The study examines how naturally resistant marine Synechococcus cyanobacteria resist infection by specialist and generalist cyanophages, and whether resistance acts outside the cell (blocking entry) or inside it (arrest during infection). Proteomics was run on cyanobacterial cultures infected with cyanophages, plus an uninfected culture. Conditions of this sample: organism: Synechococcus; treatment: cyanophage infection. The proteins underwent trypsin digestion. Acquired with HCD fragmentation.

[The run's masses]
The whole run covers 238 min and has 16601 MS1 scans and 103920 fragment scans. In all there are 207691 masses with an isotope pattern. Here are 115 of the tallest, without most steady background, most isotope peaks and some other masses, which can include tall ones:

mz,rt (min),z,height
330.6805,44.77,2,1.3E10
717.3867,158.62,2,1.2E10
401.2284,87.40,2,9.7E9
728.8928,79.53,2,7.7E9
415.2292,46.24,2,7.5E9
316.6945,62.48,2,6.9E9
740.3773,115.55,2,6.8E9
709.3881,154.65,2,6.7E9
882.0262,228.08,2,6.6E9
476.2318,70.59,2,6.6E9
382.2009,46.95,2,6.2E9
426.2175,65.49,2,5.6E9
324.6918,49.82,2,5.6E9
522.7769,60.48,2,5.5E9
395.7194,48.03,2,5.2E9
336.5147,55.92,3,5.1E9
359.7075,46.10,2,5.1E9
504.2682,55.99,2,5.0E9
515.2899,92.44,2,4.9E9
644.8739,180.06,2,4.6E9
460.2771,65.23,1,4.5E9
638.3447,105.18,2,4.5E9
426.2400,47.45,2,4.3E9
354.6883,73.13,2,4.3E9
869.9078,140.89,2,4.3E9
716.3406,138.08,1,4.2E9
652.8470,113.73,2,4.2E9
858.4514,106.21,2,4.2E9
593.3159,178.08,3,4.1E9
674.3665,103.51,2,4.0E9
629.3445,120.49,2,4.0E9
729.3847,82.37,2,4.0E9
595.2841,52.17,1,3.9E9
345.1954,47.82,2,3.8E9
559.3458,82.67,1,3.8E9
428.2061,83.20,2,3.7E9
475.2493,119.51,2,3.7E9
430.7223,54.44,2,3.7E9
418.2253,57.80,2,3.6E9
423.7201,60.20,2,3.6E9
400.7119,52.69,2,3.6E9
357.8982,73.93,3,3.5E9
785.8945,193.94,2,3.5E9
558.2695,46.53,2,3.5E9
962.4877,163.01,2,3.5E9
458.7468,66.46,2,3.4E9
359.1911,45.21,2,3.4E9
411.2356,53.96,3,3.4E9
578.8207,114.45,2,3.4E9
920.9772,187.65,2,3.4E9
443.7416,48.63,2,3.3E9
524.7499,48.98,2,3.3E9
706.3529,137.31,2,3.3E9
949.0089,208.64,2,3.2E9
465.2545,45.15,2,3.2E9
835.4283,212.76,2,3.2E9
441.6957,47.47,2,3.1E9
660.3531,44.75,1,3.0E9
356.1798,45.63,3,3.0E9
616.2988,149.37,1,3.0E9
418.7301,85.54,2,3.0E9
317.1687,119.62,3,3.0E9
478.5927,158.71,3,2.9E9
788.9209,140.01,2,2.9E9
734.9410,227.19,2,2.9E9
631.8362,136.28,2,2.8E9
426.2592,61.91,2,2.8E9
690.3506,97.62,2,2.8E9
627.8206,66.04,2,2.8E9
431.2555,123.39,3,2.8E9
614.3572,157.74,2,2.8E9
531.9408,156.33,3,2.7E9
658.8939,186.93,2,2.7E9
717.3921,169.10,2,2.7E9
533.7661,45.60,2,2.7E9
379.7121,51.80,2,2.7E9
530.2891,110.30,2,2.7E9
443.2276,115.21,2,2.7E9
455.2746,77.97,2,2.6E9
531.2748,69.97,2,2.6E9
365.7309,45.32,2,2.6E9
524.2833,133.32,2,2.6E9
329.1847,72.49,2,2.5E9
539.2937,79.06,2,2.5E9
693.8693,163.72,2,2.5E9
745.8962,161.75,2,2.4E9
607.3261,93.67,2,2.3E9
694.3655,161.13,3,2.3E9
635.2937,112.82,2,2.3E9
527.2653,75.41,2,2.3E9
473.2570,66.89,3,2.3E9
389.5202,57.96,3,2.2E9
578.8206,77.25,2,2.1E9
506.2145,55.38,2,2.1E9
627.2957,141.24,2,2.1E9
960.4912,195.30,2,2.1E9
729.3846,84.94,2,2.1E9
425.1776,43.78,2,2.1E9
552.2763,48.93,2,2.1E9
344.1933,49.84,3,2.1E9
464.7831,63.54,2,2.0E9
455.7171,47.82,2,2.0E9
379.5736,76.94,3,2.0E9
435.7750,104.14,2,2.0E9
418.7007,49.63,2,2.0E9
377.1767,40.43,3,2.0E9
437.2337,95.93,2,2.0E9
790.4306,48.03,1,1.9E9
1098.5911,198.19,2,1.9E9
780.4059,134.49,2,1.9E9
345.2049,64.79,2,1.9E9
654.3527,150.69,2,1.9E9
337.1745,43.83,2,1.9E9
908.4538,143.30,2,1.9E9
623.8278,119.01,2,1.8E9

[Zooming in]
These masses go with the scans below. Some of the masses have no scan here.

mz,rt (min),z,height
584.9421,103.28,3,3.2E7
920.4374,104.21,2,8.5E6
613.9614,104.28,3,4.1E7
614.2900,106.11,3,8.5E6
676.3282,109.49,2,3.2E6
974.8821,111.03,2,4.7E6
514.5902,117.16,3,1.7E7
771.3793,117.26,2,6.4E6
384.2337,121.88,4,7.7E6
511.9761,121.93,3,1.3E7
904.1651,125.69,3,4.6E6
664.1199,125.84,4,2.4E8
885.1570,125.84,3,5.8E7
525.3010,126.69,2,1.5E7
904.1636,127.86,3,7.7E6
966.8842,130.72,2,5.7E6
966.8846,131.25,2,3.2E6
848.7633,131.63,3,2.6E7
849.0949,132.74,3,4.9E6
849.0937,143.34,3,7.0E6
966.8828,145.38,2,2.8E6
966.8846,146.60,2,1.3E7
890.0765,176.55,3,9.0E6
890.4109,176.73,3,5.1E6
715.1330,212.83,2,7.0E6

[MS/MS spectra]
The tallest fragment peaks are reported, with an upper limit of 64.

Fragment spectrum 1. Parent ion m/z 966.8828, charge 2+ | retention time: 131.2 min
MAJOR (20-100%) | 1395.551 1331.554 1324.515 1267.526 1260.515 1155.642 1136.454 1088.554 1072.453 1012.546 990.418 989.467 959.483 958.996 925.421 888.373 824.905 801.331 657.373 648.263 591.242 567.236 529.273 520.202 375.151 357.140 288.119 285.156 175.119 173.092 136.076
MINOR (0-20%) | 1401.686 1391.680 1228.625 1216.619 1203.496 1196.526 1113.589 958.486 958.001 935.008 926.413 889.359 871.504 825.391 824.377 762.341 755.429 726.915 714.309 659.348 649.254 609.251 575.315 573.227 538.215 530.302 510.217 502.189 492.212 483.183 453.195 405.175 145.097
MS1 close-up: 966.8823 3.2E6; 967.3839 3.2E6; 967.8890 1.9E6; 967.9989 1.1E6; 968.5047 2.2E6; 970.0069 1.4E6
Match: TADSYAGMM[+15.9949]TSSFNMM[+15.9949]R
Reliability: 0.55
Not ruled out: TADSYAGMM[+15.9949]TSSFNM[+15.9949]MR (0.40)
Fragments explained for the first candidate:
1324.515,y11+
1260.515,y11-CH4SO+
1395.551,y12+
1331.554,y12-CH4SO+
175.119,y1+
288.119,b3+
1136.454,y9+
591.242,b6-H2O+
888.373,y7+
1072.453,y9-CH4SO+
520.202,b5-H2O+
173.092,b2+
375.151,b4+
801.331,y6+
567.236,y4+
136.076,immonium Y
357.140,b4-H2O+
925.421,y8-CH4SO+
648.263,b7-H2O+
538.215,b5+
824.377,y7-CH4SO+
510.217,a5+
714.309,y5+
453.195,y3+
609.251,b6+
1203.496,y10-CH4SO+
145.097,a2+
Likely co-fragmented peptide: NAVWAYDTPKPDAESIR, charge 2, m/z 966.98; its peaks: b3+ 285.156, y5+ 575.315, y9+ 1012.546, y10+ 1113.589, y11+ 1228.625, y12+ 1391.680

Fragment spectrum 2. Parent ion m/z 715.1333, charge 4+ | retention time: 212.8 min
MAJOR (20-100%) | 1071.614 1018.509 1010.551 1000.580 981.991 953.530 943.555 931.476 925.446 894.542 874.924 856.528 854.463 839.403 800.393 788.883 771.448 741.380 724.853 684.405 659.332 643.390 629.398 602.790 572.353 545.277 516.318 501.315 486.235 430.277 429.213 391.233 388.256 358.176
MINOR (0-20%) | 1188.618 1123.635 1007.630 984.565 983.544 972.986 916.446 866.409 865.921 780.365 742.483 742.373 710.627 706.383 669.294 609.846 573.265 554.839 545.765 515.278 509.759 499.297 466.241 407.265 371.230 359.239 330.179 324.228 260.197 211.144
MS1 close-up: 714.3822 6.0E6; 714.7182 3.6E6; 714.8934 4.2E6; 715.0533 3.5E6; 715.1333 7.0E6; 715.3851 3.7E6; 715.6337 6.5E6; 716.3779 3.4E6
Match: KANSLGIPIITATQMLDSMASSPRPTR with an M+1 precursor
Reliability: 0.90
Peaks accounted for:
684.405,b7+
724.853,y13++
839.403,y15++
925.446,y17++
894.542,b9+
659.332,y12++
545.277,y10++
788.883,y14++
874.924,y16++
602.790,y11++
981.991,y18++
391.233,b8++
916.446,y17-H2O++
1007.630,b10+
780.365,y14-NH3++
371.230,int(SLGI)
866.409,y16-NH3++
554.839,b11++
865.921,y16-H2O++
710.627,p-NH3++++
972.986,y18-H2O++
324.228,int(IPI)

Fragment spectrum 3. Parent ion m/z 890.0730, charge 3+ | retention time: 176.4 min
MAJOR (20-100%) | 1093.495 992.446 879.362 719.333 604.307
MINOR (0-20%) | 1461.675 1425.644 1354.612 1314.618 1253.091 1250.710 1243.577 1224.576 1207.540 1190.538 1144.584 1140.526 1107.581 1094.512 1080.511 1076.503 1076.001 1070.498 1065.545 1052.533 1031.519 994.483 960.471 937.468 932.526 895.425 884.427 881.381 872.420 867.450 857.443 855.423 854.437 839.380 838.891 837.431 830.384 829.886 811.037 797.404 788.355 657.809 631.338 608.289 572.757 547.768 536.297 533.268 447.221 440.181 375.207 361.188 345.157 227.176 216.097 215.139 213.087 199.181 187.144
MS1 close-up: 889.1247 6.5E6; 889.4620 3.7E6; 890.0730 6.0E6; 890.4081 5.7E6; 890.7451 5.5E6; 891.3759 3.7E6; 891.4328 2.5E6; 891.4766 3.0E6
Match: YGPAELNDHFVAFNTIC[+57.0215]DATQER
Reliability: 0.99
Peaks accounted for:
879.362,y7+
992.446,y8+
719.333,y6+
1093.495,y9+
604.307,y5+
830.384,b15-NH3++
1207.540,y10+
829.886,b15-H2O++
1314.618,b12+
533.268,y4+
1243.577,b11+
1425.644,y12+
657.809,b12++
1076.503,y18++ 13C
1354.612,y11+
187.144,int(TI-CO)
1461.675,b13+
572.757,b10++
838.891,b15++
1224.576,y21++
895.425,b16++
1076.001,y18++
440.181,y7++
215.139,int(TI)
1253.091,y22++
216.097,int(NT)
1140.526,y19++

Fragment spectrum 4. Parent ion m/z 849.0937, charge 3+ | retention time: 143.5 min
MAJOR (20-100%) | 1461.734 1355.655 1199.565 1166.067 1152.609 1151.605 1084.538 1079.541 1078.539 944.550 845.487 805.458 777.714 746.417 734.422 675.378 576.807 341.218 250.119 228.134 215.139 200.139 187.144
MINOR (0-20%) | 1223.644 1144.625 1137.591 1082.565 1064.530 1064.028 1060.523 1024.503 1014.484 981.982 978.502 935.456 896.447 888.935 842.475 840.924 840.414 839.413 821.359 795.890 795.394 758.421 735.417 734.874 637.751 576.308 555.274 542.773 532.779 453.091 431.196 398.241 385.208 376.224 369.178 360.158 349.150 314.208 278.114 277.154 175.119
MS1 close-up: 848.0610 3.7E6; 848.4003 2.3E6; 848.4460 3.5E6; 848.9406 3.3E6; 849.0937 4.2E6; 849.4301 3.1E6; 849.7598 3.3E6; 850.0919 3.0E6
Match: TLPDGVSVSQDN[+0.9840]NC[+57.0215]IVVAPSTSKR
Reliability: 0.45
Not ruled out: TLPDGVSVSQDNN[+0.9840]C[+57.0215]IVVAPSTSKR (0.35); TLPDGVSVSQ[+0.9840]DNNC[+57.0215]IVVAPSTSKR (0.05)
Fragments explained for the first candidate:
187.144,a2+
675.378,y6+
746.417,y7+
944.550,y9+
1166.067,y22++
845.487,y8+
777.714,y22+++
215.139,b2+
175.119,y1+
981.982,y18++
888.935,y16++

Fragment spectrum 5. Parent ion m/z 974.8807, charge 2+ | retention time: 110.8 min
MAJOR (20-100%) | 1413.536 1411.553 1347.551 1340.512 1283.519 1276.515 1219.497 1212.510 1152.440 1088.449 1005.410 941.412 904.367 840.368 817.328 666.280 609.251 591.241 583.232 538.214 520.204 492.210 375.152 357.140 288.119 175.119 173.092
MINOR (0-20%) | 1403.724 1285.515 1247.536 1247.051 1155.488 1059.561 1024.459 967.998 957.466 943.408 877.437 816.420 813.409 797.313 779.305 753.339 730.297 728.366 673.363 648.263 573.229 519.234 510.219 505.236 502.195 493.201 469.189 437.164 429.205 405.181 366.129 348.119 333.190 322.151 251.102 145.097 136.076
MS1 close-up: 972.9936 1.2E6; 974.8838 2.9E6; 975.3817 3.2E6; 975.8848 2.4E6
Match: TADSYAGMM[+15.9949]TSSFNMM[+31.9898]R
Reliability: 0.45
Not ruled out: TADSYAGMM[+15.9949]TSSFNM[+31.9898]MR (0.40)
Fragments explained for the first candidate:
1276.515,y11-CH4SO+
1340.512,y11+
1411.553,y12+
1347.551,y12-CH4SO+
1005.410,y8+
904.367,y7+
1088.449,y9-CH4SO+
1152.440,y9+
520.204,b5-H2O+
591.241,b6-H2O+
288.119,b3+
375.152,b4+
817.328,y6+
1219.497,y10-CH4SO+
175.119,y1+
583.232,y4+
173.092,b2+
357.140,b4-H2O+
538.214,b5+
609.251,b6+
666.280,b7+
510.219,a5+
730.297,y5+
648.263,b7-H2O+
136.076,immonium Y
348.119,int(DSY-H2O)
251.102,int(SY)
797.313,b8+
779.305,b8-H2O+
145.097,a2+
366.129,int(DSY)
437.164,int(ADSY)
469.189,y3+

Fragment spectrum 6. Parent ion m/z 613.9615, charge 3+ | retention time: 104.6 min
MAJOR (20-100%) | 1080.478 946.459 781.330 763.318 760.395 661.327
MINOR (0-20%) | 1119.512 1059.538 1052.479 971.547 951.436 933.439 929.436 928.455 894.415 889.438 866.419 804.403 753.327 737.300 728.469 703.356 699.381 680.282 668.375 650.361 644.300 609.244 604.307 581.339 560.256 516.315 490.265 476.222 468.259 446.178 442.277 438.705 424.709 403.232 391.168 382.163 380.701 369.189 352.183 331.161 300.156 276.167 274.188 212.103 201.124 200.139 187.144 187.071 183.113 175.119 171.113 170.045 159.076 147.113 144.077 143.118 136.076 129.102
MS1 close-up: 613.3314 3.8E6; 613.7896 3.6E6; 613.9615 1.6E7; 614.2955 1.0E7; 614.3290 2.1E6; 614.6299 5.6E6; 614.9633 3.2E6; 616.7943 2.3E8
Match: REC[+57.0215]YATLGEVGNSEVR
Reliability: 0.99
Peaks accounted for:
661.327,y6+
781.330,b6+
946.459,y9+
1080.478,b9+
760.395,y7+
763.318,b6-H2O+
604.307,y5+
894.415,b7+
951.436,b8+
187.071,int(GE)
680.282,b5+
136.076,immonium Y
889.438,y8+
175.119,y1+
274.188,y2+
644.300,y6-NH3+
609.244,b4+
866.419,a7+
382.163,b6-H2O++
490.265,y4+
391.168,b6++
476.222,b8++
143.118,int(LG-CO)
928.455,y9-H2O+
380.701,y7++
1052.479,a9+
438.705,b7-H2O++
929.436,y9-NH3+
300.156,int(LGE)
1059.538,y10+
171.113,int(LG)
446.178,b3+
159.076,int(GE-CO)
403.232,y3+

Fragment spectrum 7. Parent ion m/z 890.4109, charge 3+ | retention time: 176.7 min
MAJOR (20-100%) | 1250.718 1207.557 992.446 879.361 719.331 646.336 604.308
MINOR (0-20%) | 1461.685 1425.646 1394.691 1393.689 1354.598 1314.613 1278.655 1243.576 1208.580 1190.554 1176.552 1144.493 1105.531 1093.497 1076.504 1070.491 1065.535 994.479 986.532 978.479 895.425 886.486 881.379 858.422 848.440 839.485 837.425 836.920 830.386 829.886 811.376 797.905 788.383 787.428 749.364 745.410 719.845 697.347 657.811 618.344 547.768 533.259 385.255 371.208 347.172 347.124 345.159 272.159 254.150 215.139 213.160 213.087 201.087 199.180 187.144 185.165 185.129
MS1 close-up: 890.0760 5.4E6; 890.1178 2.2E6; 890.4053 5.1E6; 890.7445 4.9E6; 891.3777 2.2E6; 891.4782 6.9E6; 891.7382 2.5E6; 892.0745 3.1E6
Match: YGPAELNDHFVAFNTIC[+57.0215]DATQER with an M+1 precursor
Reliability: 0.90
Peaks accounted for:
879.361,y7+
992.446,y8+
719.331,y6+
604.308,y5+
1207.557,y10+
1093.497,y9+
533.259,y4+
1243.576,b11+
830.386,b15-NH3++
829.886,b15-H2O++
1314.613,b12+
1425.646,y12+
657.811,b12++
201.087,int(AE)
1461.685,b13+
1144.493,b10+
1354.598,y11+
215.139,int(TI)
895.425,b16++
187.144,int(TI-CO)

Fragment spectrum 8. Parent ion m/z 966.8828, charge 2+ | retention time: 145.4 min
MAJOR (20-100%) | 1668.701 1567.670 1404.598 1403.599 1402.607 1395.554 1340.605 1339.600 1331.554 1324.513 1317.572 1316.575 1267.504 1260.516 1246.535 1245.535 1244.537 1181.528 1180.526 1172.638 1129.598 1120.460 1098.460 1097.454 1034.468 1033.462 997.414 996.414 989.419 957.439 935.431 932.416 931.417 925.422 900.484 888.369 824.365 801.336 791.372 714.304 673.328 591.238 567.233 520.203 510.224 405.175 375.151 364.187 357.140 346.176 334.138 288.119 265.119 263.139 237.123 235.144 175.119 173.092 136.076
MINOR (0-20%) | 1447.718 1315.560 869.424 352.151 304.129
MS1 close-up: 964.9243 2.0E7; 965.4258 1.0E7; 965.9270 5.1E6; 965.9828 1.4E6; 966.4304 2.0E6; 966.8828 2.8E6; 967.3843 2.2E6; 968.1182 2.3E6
Match: TADSYAGM[+15.9949]MTSSFNMM[+15.9949]R
Reliability: 0.50
Not ruled out: TADSYAGM[+15.9949]MTSSFNM[+15.9949]MR (0.50)
Fragments explained for the first candidate:
136.076,immonium Y
1324.513,y11+
175.119,y1+
989.419,y8+
1260.516,y11-CH4SO+
1395.554,y12+
1120.460,y9+
888.369,y7+
1331.554,y12-CH4SO+
801.336,y6+
591.238,b6-H2O+
288.119,b3+
173.092,b2+
520.203,b5-H2O+
567.233,y4+
1267.504,y10+
375.151,b4+
357.140,b4-H2O+
925.422,y8-CH4SO+
714.304,y5+

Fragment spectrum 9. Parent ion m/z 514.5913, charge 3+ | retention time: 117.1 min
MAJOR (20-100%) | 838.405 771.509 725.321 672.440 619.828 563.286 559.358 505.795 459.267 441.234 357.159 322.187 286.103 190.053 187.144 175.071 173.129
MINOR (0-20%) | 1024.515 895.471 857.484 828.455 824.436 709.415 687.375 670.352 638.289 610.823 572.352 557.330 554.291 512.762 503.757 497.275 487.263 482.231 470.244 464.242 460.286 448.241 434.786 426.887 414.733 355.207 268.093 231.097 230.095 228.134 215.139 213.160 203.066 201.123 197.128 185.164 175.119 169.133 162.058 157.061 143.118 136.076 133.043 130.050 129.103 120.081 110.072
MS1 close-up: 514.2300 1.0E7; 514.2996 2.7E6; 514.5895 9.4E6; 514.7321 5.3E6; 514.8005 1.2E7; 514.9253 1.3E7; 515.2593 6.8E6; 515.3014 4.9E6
Match: DSTLTEADHIANVR
Reliability: 0.99
Peaks accounted for:
563.286,y10++
619.828,y11++
322.187,int(HIA)
459.267,y4+
175.071,a2+
286.103,b3-H2O+
670.352,y12++
448.241,y8++
175.119,y1+
572.352,y5+
512.762,y9++
203.066,b2+
709.415,y6+
355.207,y6++
895.471,y8+
824.436,y7+
110.072,immonium H
610.823,y11-H2O++
503.757,y9-H2O++
1024.515,y9+
Likely co-fragmented peptide: C[+57.0215]PVIVLTAR, charge 2, m/z 514.80; its peaks: b3+ 357.159, y4+ 460.286, b4+ 470.244, y5+ 559.358, y6+ 672.440, y7+ 771.509

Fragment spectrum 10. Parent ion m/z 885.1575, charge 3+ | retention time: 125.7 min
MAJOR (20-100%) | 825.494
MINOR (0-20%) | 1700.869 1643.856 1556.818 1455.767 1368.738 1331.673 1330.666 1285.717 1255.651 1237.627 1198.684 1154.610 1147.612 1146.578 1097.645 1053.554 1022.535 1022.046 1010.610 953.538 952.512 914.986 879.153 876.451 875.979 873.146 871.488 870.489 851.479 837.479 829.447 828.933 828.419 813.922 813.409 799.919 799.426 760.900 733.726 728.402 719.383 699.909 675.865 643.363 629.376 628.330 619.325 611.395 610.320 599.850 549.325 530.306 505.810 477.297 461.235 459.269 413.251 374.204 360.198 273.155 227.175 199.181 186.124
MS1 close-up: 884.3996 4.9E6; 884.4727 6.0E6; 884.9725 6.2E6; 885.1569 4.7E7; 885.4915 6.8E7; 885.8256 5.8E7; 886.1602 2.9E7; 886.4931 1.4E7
Match: LLVERPEDTTTLSTSGKPVVAVGQR
Reliability: 0.99
Peaks accounted for:
825.494,y8+
879.153,p-H2O+++
1368.738,b12+
1010.610,y10+
619.325,b11-H2O++
1097.645,y11+
1285.717,y13+
186.124,int(GK)
1700.869,b16+
1255.651,b11+
851.479,y17++
952.512,b8+
1198.684,y12+
1455.767,b13+
1643.856,b15+
273.155,int(SGK)
643.363,y13++
599.850,y12++
227.175,b2+
1556.818,b14+
530.306,y5+
719.383,b13-H2O++
629.376,y6+
675.865,b12-H2O++
611.395,b5+
360.198,y3+
477.297,y9++
1154.610,b10+
628.330,b11++
413.251,y8++
199.181,a2+
1237.627,b11-H2O+
1022.046,y20++
549.325,y11++
699.909,y14++
914.986,b17++
374.204,int(TSGK)
837.479,b7+
459.269,y4+
1053.554,b9+
505.810,y10++
813.922,b15-NH3++

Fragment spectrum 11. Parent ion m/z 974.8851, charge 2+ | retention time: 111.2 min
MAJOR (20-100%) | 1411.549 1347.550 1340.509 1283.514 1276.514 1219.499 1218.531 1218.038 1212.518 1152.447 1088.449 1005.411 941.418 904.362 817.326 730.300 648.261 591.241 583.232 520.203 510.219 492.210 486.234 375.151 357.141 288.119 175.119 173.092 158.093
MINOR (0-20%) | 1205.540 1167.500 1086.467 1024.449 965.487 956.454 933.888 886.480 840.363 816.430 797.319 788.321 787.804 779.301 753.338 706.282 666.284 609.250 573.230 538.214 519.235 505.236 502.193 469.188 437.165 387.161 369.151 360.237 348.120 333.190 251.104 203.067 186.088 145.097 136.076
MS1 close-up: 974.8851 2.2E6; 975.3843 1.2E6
Match: TADSYAGMM[+15.9949]TSSFNMM[+31.9898]R
Reliability: 0.50
Not ruled out: TADSYAGMM[+15.9949]TSSFNM[+31.9898]MR (0.35)
Fragments explained for the first candidate:
1340.509,y11+
1276.514,y11-CH4SO+
1411.549,y12+
1005.411,y8+
1347.550,y12-CH4SO+
1152.447,y9+
1088.449,y9-CH4SO+
904.362,y7+
520.203,b5-H2O+
817.326,y6+
288.119,b3+
583.232,y4+
591.241,b6-H2O+
375.151,b4+
175.119,y1+
158.093,y1-NH3+
173.092,b2+
357.141,b4-H2O+
648.261,b7-H2O+
730.300,y5+
510.219,a5+
609.250,b6+
538.214,b5+
779.301,b8-H2O+
469.188,y3+
437.165,int(ADSY)
787.804,y13++
136.076,immonium Y
145.097,a2+
706.282,y12++
797.319,b8+
203.067,int(DS)
251.104,int(SY)

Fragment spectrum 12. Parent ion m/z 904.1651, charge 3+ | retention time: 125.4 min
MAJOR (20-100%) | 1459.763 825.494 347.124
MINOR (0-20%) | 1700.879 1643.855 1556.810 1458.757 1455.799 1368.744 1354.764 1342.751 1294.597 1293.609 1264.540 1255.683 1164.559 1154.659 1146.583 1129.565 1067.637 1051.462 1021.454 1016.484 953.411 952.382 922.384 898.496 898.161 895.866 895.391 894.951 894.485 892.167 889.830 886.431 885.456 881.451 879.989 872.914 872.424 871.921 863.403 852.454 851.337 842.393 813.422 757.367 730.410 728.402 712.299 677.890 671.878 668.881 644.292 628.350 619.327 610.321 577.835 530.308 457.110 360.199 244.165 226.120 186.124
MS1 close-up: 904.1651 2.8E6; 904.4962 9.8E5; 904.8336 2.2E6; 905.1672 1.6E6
Match: LLVERPEDTTTLSTSGK[+57.0215]PVVAVGQR
Reliability: 0.40
Peaks accounted for:
825.494,y8+
898.496,p-NH3+++
1154.659,y11+
1067.637,y10+
619.327,b11-H2O++
1368.744,b12+
530.308,y5+
1342.751,y13+
898.161,p-H2O+++
1556.810,b14+
1700.879,b16+
360.199,y3+
1643.855,b15+
628.350,y12++
577.835,y11++
813.422,b15-H2O++
728.402,b13++
879.989,y17++
671.878,y13++

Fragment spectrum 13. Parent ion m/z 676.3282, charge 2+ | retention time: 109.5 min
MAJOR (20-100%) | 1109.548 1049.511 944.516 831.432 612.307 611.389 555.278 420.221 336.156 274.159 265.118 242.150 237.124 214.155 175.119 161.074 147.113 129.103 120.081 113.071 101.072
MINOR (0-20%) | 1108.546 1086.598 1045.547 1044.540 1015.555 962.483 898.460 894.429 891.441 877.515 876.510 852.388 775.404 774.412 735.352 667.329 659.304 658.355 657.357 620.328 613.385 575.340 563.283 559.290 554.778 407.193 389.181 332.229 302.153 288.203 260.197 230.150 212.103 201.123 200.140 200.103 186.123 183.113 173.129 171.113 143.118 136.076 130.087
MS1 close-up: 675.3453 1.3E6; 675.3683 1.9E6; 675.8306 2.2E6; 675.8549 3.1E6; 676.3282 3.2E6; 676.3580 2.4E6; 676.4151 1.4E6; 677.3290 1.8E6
Match: [+42.0106]-M[+15.9949]ISAGVDSSDLAK
Reliability: 0.90
Peaks accounted for:
1049.511,y11+
129.103,y1-H2O+
147.113,y1+
302.153,y6-NH3++
891.441,y9+
201.123,y2-NH3+
200.140,y2-H2O+
620.328,y6+
735.352,y7+
962.483,y10+
130.087,y1-NH3+

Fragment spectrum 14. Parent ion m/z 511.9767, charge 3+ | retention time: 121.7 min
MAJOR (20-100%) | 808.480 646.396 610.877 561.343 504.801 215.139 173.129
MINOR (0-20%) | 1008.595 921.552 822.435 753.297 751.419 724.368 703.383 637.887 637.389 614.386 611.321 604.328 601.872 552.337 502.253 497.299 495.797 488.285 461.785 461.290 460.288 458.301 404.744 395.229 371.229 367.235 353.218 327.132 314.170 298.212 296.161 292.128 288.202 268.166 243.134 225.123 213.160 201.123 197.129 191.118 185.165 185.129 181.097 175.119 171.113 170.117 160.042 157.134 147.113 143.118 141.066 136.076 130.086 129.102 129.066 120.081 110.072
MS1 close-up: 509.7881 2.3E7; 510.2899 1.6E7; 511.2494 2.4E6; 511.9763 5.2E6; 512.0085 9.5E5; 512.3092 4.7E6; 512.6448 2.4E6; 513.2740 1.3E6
Match: ELAVISIGHRPTLK
Reliability: 0.99
Peaks accounted for:
561.343,y10++
504.801,y9++
646.396,y12++
215.139,a2+
173.129,int(IS-CO)
610.877,y11++
808.480,y7+
143.118,int(AV-CO)
201.123,int(IS)
296.161,b3-H2O+
129.102,y1-H2O+
1008.595,y9+
147.113,y1+
171.113,int(AV)
243.134,b2+
395.229,b4-H2O+
404.744,y7++
552.337,y10-H2O++
185.165,int(VI-CO)
185.129,int(LA)
225.123,b2-H2O+
458.301,y4+
130.086,y1-NH3+
495.797,y9-H2O++
314.170,b3+
157.134,int(LA-CO)
110.072,immonium H
371.229,int(AVIS)
637.887,y12-NH3++
213.160,int(VI)
601.872,y11-H2O++
637.389,y12-H2O++

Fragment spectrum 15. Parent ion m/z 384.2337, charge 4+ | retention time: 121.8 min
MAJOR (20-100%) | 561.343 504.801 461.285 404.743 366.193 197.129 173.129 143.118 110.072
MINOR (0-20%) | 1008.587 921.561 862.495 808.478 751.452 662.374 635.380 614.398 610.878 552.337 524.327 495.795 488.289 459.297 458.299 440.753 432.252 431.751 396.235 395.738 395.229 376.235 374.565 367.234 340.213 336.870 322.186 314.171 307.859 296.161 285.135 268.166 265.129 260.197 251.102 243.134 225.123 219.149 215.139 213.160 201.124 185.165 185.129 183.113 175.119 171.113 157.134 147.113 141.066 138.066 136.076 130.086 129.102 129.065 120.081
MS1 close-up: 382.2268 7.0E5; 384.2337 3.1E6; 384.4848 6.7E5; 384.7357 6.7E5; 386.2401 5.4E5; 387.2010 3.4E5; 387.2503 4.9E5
The same neutral mass as scan 14, at another charge and at about the same time. Shared peaks include scan 14's y1+, y4+, y7+, y7++, y9+, y9++, y10++ and y11++.
Match: ELAVISIGHRPTLK
Reliability: 0.99
Peaks accounted for:
504.801,y9++
561.343,y10++
110.072,immonium H
143.118,int(AV-CO)
404.743,y7++
461.285,y8++
173.129,int(IS-CO)
808.478,y7+
215.139,a2+
185.165,int(VI-CO)
171.113,int(AV)
147.113,y1+
129.102,y1-H2O+
201.124,int(IS)
130.086,y1-NH3+
374.565,y10+++
495.795,y9-H2O++
552.337,y10-H2O++
225.123,b2-H2O+
376.235,y6++
610.878,y11++
458.299,y4+
296.161,b3-H2O+
314.171,b3+
183.113,int(IS-H2O)
614.398,y5+
395.229,b4-H2O+
243.134,b2+
336.870,y9+++
213.160,int(VI)
260.197,y2+
157.134,int(LA-CO)
395.738,y7-H2O++
751.452,y6+
1008.587,y9+
185.129,int(LA)
307.859,y8+++
921.561,y8+

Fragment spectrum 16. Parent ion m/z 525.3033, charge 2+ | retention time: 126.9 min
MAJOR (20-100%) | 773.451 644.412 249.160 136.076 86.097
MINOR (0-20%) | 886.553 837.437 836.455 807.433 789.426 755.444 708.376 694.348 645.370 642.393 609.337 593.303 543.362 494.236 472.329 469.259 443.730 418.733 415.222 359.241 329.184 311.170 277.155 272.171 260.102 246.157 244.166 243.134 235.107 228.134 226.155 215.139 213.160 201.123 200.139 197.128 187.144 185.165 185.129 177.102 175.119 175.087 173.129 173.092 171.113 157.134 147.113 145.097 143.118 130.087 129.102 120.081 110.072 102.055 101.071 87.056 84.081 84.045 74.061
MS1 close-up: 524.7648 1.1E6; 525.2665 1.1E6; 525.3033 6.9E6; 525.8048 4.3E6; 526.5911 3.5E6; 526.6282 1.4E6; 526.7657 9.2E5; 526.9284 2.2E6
Match: YIETAILAR
Reliability: 0.99
Peaks accounted for:
86.097,immonium L/I
249.160,a2+
773.451,y7+
136.076,immonium Y
644.412,y6+
175.119,y1+
277.155,b2+
415.222,int(IETA)
74.061,immonium T
84.045,immonium E-H2O
755.444,y7-H2O+
543.362,y5+
215.139,int(IE-CO)
102.055,immonium E
145.097,int(TA-CO)
472.329,y4+
359.241,y3+
173.092,int(TA)
157.134,int(AI-CO)
246.157,y2+
185.129,int(AI)
243.134,int(IE)

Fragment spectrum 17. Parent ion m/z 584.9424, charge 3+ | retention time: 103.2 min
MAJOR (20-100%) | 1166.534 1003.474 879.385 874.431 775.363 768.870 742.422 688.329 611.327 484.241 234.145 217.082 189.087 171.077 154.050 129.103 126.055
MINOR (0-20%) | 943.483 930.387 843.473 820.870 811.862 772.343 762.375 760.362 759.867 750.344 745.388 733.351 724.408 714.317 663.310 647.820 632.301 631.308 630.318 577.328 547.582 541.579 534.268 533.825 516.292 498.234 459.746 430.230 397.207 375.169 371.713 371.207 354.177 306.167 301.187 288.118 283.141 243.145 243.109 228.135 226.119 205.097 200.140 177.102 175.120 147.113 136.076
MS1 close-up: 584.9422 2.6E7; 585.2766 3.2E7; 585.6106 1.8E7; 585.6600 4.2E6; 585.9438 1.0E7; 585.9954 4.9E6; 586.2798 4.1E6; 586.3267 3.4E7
Match: SEAGNKYEVSGFSYSK
Reliability: 0.99
Peaks accounted for:
189.087,a2+
217.082,b2+
775.363,y7+
768.870,y14++
688.329,y6+
129.103,y1-H2O+
879.385,b8+
1166.534,y10+
874.431,y8+
484.241,y4+
1003.474,y9+
234.145,y2+
136.076,immonium Y
733.351,y13++
760.362,y14-NH3++
397.207,y3+
631.308,y5+
147.113,y1+
177.102,int(GF-CO)
371.207,int(AGNK)
750.344,b7+
243.109,int(AGN)
205.097,int(GF)
647.820,y11++
288.118,b3+
243.145,int(NK)
759.867,y14-H2O++

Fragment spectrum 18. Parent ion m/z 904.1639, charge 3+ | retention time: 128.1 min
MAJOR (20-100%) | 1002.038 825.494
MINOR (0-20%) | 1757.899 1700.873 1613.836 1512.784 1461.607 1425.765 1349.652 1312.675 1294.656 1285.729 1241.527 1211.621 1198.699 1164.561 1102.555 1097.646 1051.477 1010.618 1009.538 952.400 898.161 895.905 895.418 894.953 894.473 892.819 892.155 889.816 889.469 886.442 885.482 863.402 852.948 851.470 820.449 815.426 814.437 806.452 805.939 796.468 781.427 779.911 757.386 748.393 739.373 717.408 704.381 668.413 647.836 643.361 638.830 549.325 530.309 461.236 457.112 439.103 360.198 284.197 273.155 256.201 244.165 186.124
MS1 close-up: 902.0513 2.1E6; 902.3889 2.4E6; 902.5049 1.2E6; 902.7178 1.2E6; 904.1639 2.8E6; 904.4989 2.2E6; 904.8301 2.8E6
Against scan 10, this peptide measures about 57.02 Da heavier. Recurring here: scan 10's y8+, y10+, y11+, y11++, y12+, y13+, y13++ and y17++. Moved by the same mass: scan 10's b2+ to 284.197, b5+ to 668.413, b8+ to 1009.538, b10+ to 1211.621, b11+ to 1312.675.
Match: [+57.0215]-LLVERPEDTTTLSTSGKPVVAVGQR
Reliability: 0.65
Peaks accounted for:
825.494,y8+
647.836,b11-H2O++
851.470,y17++
898.161,p-H2O+++
1425.765,b12+
1010.618,y10+
256.201,a2+
1097.646,y11+
1285.729,y13+
704.381,b12-H2O++
186.124,int(GK)
1009.538,b8+
284.197,b2+
1312.675,b11+
273.155,int(SGK)
1512.784,b13+
1198.699,y12+
1211.621,b10+
748.393,b13-NH3++
1757.899,b16+
668.413,b5+
1613.836,b14+
1700.873,b15+
530.309,y5+
1294.656,b11-H2O+
549.325,y11++
360.198,y3+
643.361,y13++

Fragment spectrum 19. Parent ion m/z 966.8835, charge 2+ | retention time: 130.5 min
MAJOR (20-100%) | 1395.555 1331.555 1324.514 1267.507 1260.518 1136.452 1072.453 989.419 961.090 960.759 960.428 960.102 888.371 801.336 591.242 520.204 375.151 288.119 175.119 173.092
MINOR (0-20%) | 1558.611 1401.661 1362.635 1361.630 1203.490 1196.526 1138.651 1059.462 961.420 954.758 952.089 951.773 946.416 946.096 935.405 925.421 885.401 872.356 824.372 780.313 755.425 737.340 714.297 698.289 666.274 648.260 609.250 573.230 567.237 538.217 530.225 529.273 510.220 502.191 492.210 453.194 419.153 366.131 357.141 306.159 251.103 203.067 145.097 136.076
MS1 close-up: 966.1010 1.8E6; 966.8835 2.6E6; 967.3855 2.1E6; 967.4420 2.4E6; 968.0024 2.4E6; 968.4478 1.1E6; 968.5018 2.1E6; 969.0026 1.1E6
Match: TADSYAGMM[+15.9949]TSSFNM[+15.9949]MR
Reliability: 0.90
Not ruled out: TADSYAGMM[+15.9949]TSSFNMM[+15.9949]R (0.10)
Fragments explained for the first candidate:
1324.514,y11+
1395.555,y12+
1260.518,y11-CH4SO+
989.419,y8+
1331.555,y12-CH4SO+
1136.452,y9+
888.371,y7+
288.119,b3+
520.204,b5-H2O+
175.119,y1+
591.242,b6-H2O+
1072.453,y9-CH4SO+
375.151,b4+
801.336,y6+
173.092,b2+
357.141,b4-H2O+
510.220,a5+
538.217,b5+
567.237,y4+
1203.490,y10-CH4SO+
136.076,immonium Y
306.159,y2+
648.260,b7-H2O+
609.250,b6+
925.421,y8-CH4SO+
251.103,int(SY)
666.274,b7+
145.097,a2+
737.340,y6-CH4SO+
824.372,y7-CH4SO+
453.194,y3+
203.067,int(DS)
1558.611,y13+
366.131,int(DSY)

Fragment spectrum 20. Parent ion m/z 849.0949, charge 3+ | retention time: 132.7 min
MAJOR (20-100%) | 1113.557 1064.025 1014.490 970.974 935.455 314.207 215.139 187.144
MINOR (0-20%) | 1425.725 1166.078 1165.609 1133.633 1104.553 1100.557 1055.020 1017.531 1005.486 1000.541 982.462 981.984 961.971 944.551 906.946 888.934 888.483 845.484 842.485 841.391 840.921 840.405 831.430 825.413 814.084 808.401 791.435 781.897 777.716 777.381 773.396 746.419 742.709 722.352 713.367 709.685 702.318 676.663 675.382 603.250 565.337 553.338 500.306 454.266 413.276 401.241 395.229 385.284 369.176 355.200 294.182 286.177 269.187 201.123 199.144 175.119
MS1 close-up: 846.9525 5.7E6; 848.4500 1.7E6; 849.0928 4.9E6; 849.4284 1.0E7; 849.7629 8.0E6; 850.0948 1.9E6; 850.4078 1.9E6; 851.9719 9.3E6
Match: TLPDGVSVSQDN[+0.9840]NC[+57.0215]IVVAPSTSKR
Reliability: 0.45
Not ruled out: TLPDGVSVSQDNN[+0.9840]C[+57.0215]IVVAPSTSKR (0.35); TLPDGVSVSQ[+0.9840]DNNC[+57.0215]IVVAPSTSKR (0.05)
Fragments explained for the first candidate:
215.139,b2+
187.144,a2+
675.382,y6+
1166.078,y22++
746.419,y7+
777.716,y22+++
845.484,y8+
294.182,b3-H2O+
944.551,y9+
175.119,y1+
888.934,y16++
981.984,y18++
286.177,int(VSV)
369.176,int(PDGV)
355.200,int(VAPS)

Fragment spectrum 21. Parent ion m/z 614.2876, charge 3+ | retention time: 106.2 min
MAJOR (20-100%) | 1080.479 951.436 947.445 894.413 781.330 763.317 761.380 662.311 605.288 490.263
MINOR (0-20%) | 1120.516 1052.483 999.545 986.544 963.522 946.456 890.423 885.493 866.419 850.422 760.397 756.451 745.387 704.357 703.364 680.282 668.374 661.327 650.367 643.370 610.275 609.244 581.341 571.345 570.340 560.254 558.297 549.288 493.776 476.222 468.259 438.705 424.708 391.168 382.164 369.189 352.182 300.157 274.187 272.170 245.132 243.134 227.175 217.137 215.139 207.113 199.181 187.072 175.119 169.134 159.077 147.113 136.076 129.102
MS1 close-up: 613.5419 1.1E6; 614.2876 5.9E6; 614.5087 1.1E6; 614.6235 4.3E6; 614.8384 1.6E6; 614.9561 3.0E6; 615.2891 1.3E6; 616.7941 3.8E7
Compared with scan 6, the neutral mass is about 0.98 Da heavier. Shared peaks include that scan's b6++, b7+, b8+, b8++, b9+, y1+, y2+ and y4+. Shifted by that mass: that scan's y5+ to 605.288, y6+ to 662.311, y7+ to 761.380, y8+ to 890.423, y9+ to 947.445.
Match: REC[+57.0215]YATLGEVGN[+0.9840]SEVR
Reliability: 0.99
Peaks accounted for:
662.311,y6+
1080.479,b9+
781.330,b6+
490.263,y4+
763.317,b6-H2O+
761.380,y7+
947.445,y9+
605.288,y5+
894.413,b7+
951.436,b8+
187.072,int(GE)
680.282,b5+
175.119,y1+
136.076,immonium Y
274.187,y2+
215.139,int(TL)
890.423,y8+
382.164,b6-H2O++
438.705,b7-H2O++
610.275,b11-NH3++
866.419,a7+
609.244,b4+
391.168,b6++
159.077,int(GE-CO)
476.222,b8++
300.157,int(LGE)
1052.483,a9+

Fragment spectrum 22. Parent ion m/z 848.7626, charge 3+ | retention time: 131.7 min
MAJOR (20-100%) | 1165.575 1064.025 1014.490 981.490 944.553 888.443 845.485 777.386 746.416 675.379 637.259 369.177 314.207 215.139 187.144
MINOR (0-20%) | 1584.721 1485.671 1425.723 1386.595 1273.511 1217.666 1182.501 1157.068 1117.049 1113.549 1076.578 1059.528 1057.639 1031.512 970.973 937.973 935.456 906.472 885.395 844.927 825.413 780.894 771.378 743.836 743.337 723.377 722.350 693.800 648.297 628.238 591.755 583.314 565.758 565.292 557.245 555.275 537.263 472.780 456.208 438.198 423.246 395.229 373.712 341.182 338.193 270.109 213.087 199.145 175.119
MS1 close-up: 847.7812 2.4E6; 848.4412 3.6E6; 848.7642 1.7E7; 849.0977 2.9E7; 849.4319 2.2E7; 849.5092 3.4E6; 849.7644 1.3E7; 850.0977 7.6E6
Match: TLPDGVSVSQDNNC[+57.0215]IVVAPSTSKR
Reliability: 0.99
Peaks accounted for:
187.144,a2+
675.379,y6+
1165.575,y22++
746.416,y7+
845.485,y8+
944.553,y9+
215.139,b2+
777.386,y22+++
981.490,y18++
888.443,y16++
369.177,int(PDGV)
555.275,int(PDGVSV)
338.193,y6++
1059.528,y20++
373.712,y7++
270.109,int(PDG)
1057.639,y10+
213.087,int(PD)
1117.049,y21++
937.973,y17++
175.119,y1+
423.246,y8++
1157.068,y22-NH3++
472.780,y9++
780.894,y14++
456.208,int(PDGVS)
583.314,b6+
844.927,y15++
199.145,int(VV)
723.377,y13++
1217.666,y11+

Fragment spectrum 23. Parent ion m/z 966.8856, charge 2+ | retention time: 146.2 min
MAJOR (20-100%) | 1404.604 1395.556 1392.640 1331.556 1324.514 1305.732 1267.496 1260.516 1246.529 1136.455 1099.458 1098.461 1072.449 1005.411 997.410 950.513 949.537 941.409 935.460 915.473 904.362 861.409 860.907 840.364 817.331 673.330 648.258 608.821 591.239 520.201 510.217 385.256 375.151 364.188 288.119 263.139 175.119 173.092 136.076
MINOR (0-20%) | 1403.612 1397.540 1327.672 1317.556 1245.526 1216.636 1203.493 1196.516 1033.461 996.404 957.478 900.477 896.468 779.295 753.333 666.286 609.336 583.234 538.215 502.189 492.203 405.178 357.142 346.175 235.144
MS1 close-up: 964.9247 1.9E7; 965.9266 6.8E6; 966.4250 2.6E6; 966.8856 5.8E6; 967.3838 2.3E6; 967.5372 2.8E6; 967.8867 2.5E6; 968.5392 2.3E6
The same precursor as scan 19, but 16 min later. A modification may sit on another residue here, which would move the fragments between the two sites. The peaks in common include that scan's b2+, b3+, b4+, b5+, y1+, y9+, y11+ and y12+.
Match: TADSYAGMMTSSFNM[+15.9949]M[+15.9949]R
Reliability: 0.99
Peaks accounted for:
1324.514,y11+
1136.455,y9+
1005.411,y8+
1260.516,y11-CH4SO+
1395.556,y12+
904.362,y7+
1331.556,y12-CH4SO+
941.409,y8-CH4SO+
175.119,y1+
136.076,immonium Y
1072.449,y9-CH4SO+
817.331,y6+
520.201,b5-H2O+
1267.496,y10+
288.119,b3+
173.092,b2+
840.364,y7-CH4SO+
591.239,b6-H2O+
375.151,b4+
648.258,b7-H2O+
510.217,a5+
1203.493,y10-CH4SO+
357.142,b4-H2O+
538.215,b5+
583.234,y4+
753.333,y6-CH4SO+

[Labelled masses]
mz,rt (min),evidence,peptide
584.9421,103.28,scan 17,SEAGNKYEVSGFSYSK
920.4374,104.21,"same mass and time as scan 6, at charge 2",REC[+57.0215]YATLGEVGNSEVR
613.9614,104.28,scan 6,REC[+57.0215]YATLGEVGNSEVR
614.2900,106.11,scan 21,REC[+57.0215]YATLGEVGN[+0.9840]SEVR
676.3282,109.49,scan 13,[+42.0106]-M[+15.9949]ISAGVDSSDLAK
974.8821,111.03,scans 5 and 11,TADSYAGMM[+15.9949]TSSFNMM[+31.9898]R (site uncertain)
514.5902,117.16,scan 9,DSTLTEADHIANVR
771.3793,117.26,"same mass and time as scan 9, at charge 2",DSTLTEADHIANVR
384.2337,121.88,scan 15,ELAVISIGHRPTLK
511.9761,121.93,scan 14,ELAVISIGHRPTLK
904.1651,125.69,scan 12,LLVERPEDTTTLSTSGK[+57.0215]PVVAVGQR (only a guess)
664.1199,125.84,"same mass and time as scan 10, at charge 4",LLVERPEDTTTLSTSGKPVVAVGQR
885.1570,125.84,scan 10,LLVERPEDTTTLSTSGKPVVAVGQR
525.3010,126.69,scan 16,YIETAILAR
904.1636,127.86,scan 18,[+57.0215]-LLVERPEDTTTLSTSGKPVVAVGQR (uncertain)
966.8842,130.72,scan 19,TADSYAGMM[+15.9949]TSSFNM[+15.9949]MR (site uncertain)
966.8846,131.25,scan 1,TADSYAGMM[+15.9949]TSSFNMM[+15.9949]R (site uncertain)
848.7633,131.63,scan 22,TLPDGVSVSQDNNC[+57.0215]IVVAPSTSKR
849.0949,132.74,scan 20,TLPDGVSVSQDN[+0.9840]NC[+57.0215]IVVAPSTSKR (site uncertain)
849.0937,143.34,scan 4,TLPDGVSVSQDN[+0.9840]NC[+57.0215]IVVAPSTSKR (site uncertain)
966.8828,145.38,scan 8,TADSYAGM[+15.9949]MTSSFNMM[+15.9949]R (site uncertain)
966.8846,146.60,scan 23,TADSYAGMMTSSFNM[+15.9949]M[+15.9949]R
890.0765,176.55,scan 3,YGPAELNDHFVAFNTIC[+57.0215]DATQER
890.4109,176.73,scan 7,YGPAELNDHFVAFNTIC[+57.0215]DATQER with an M+1 precursor
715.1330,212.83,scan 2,KANSLGIPIITATQMLDSMASSPRPTR with an M+1 precursor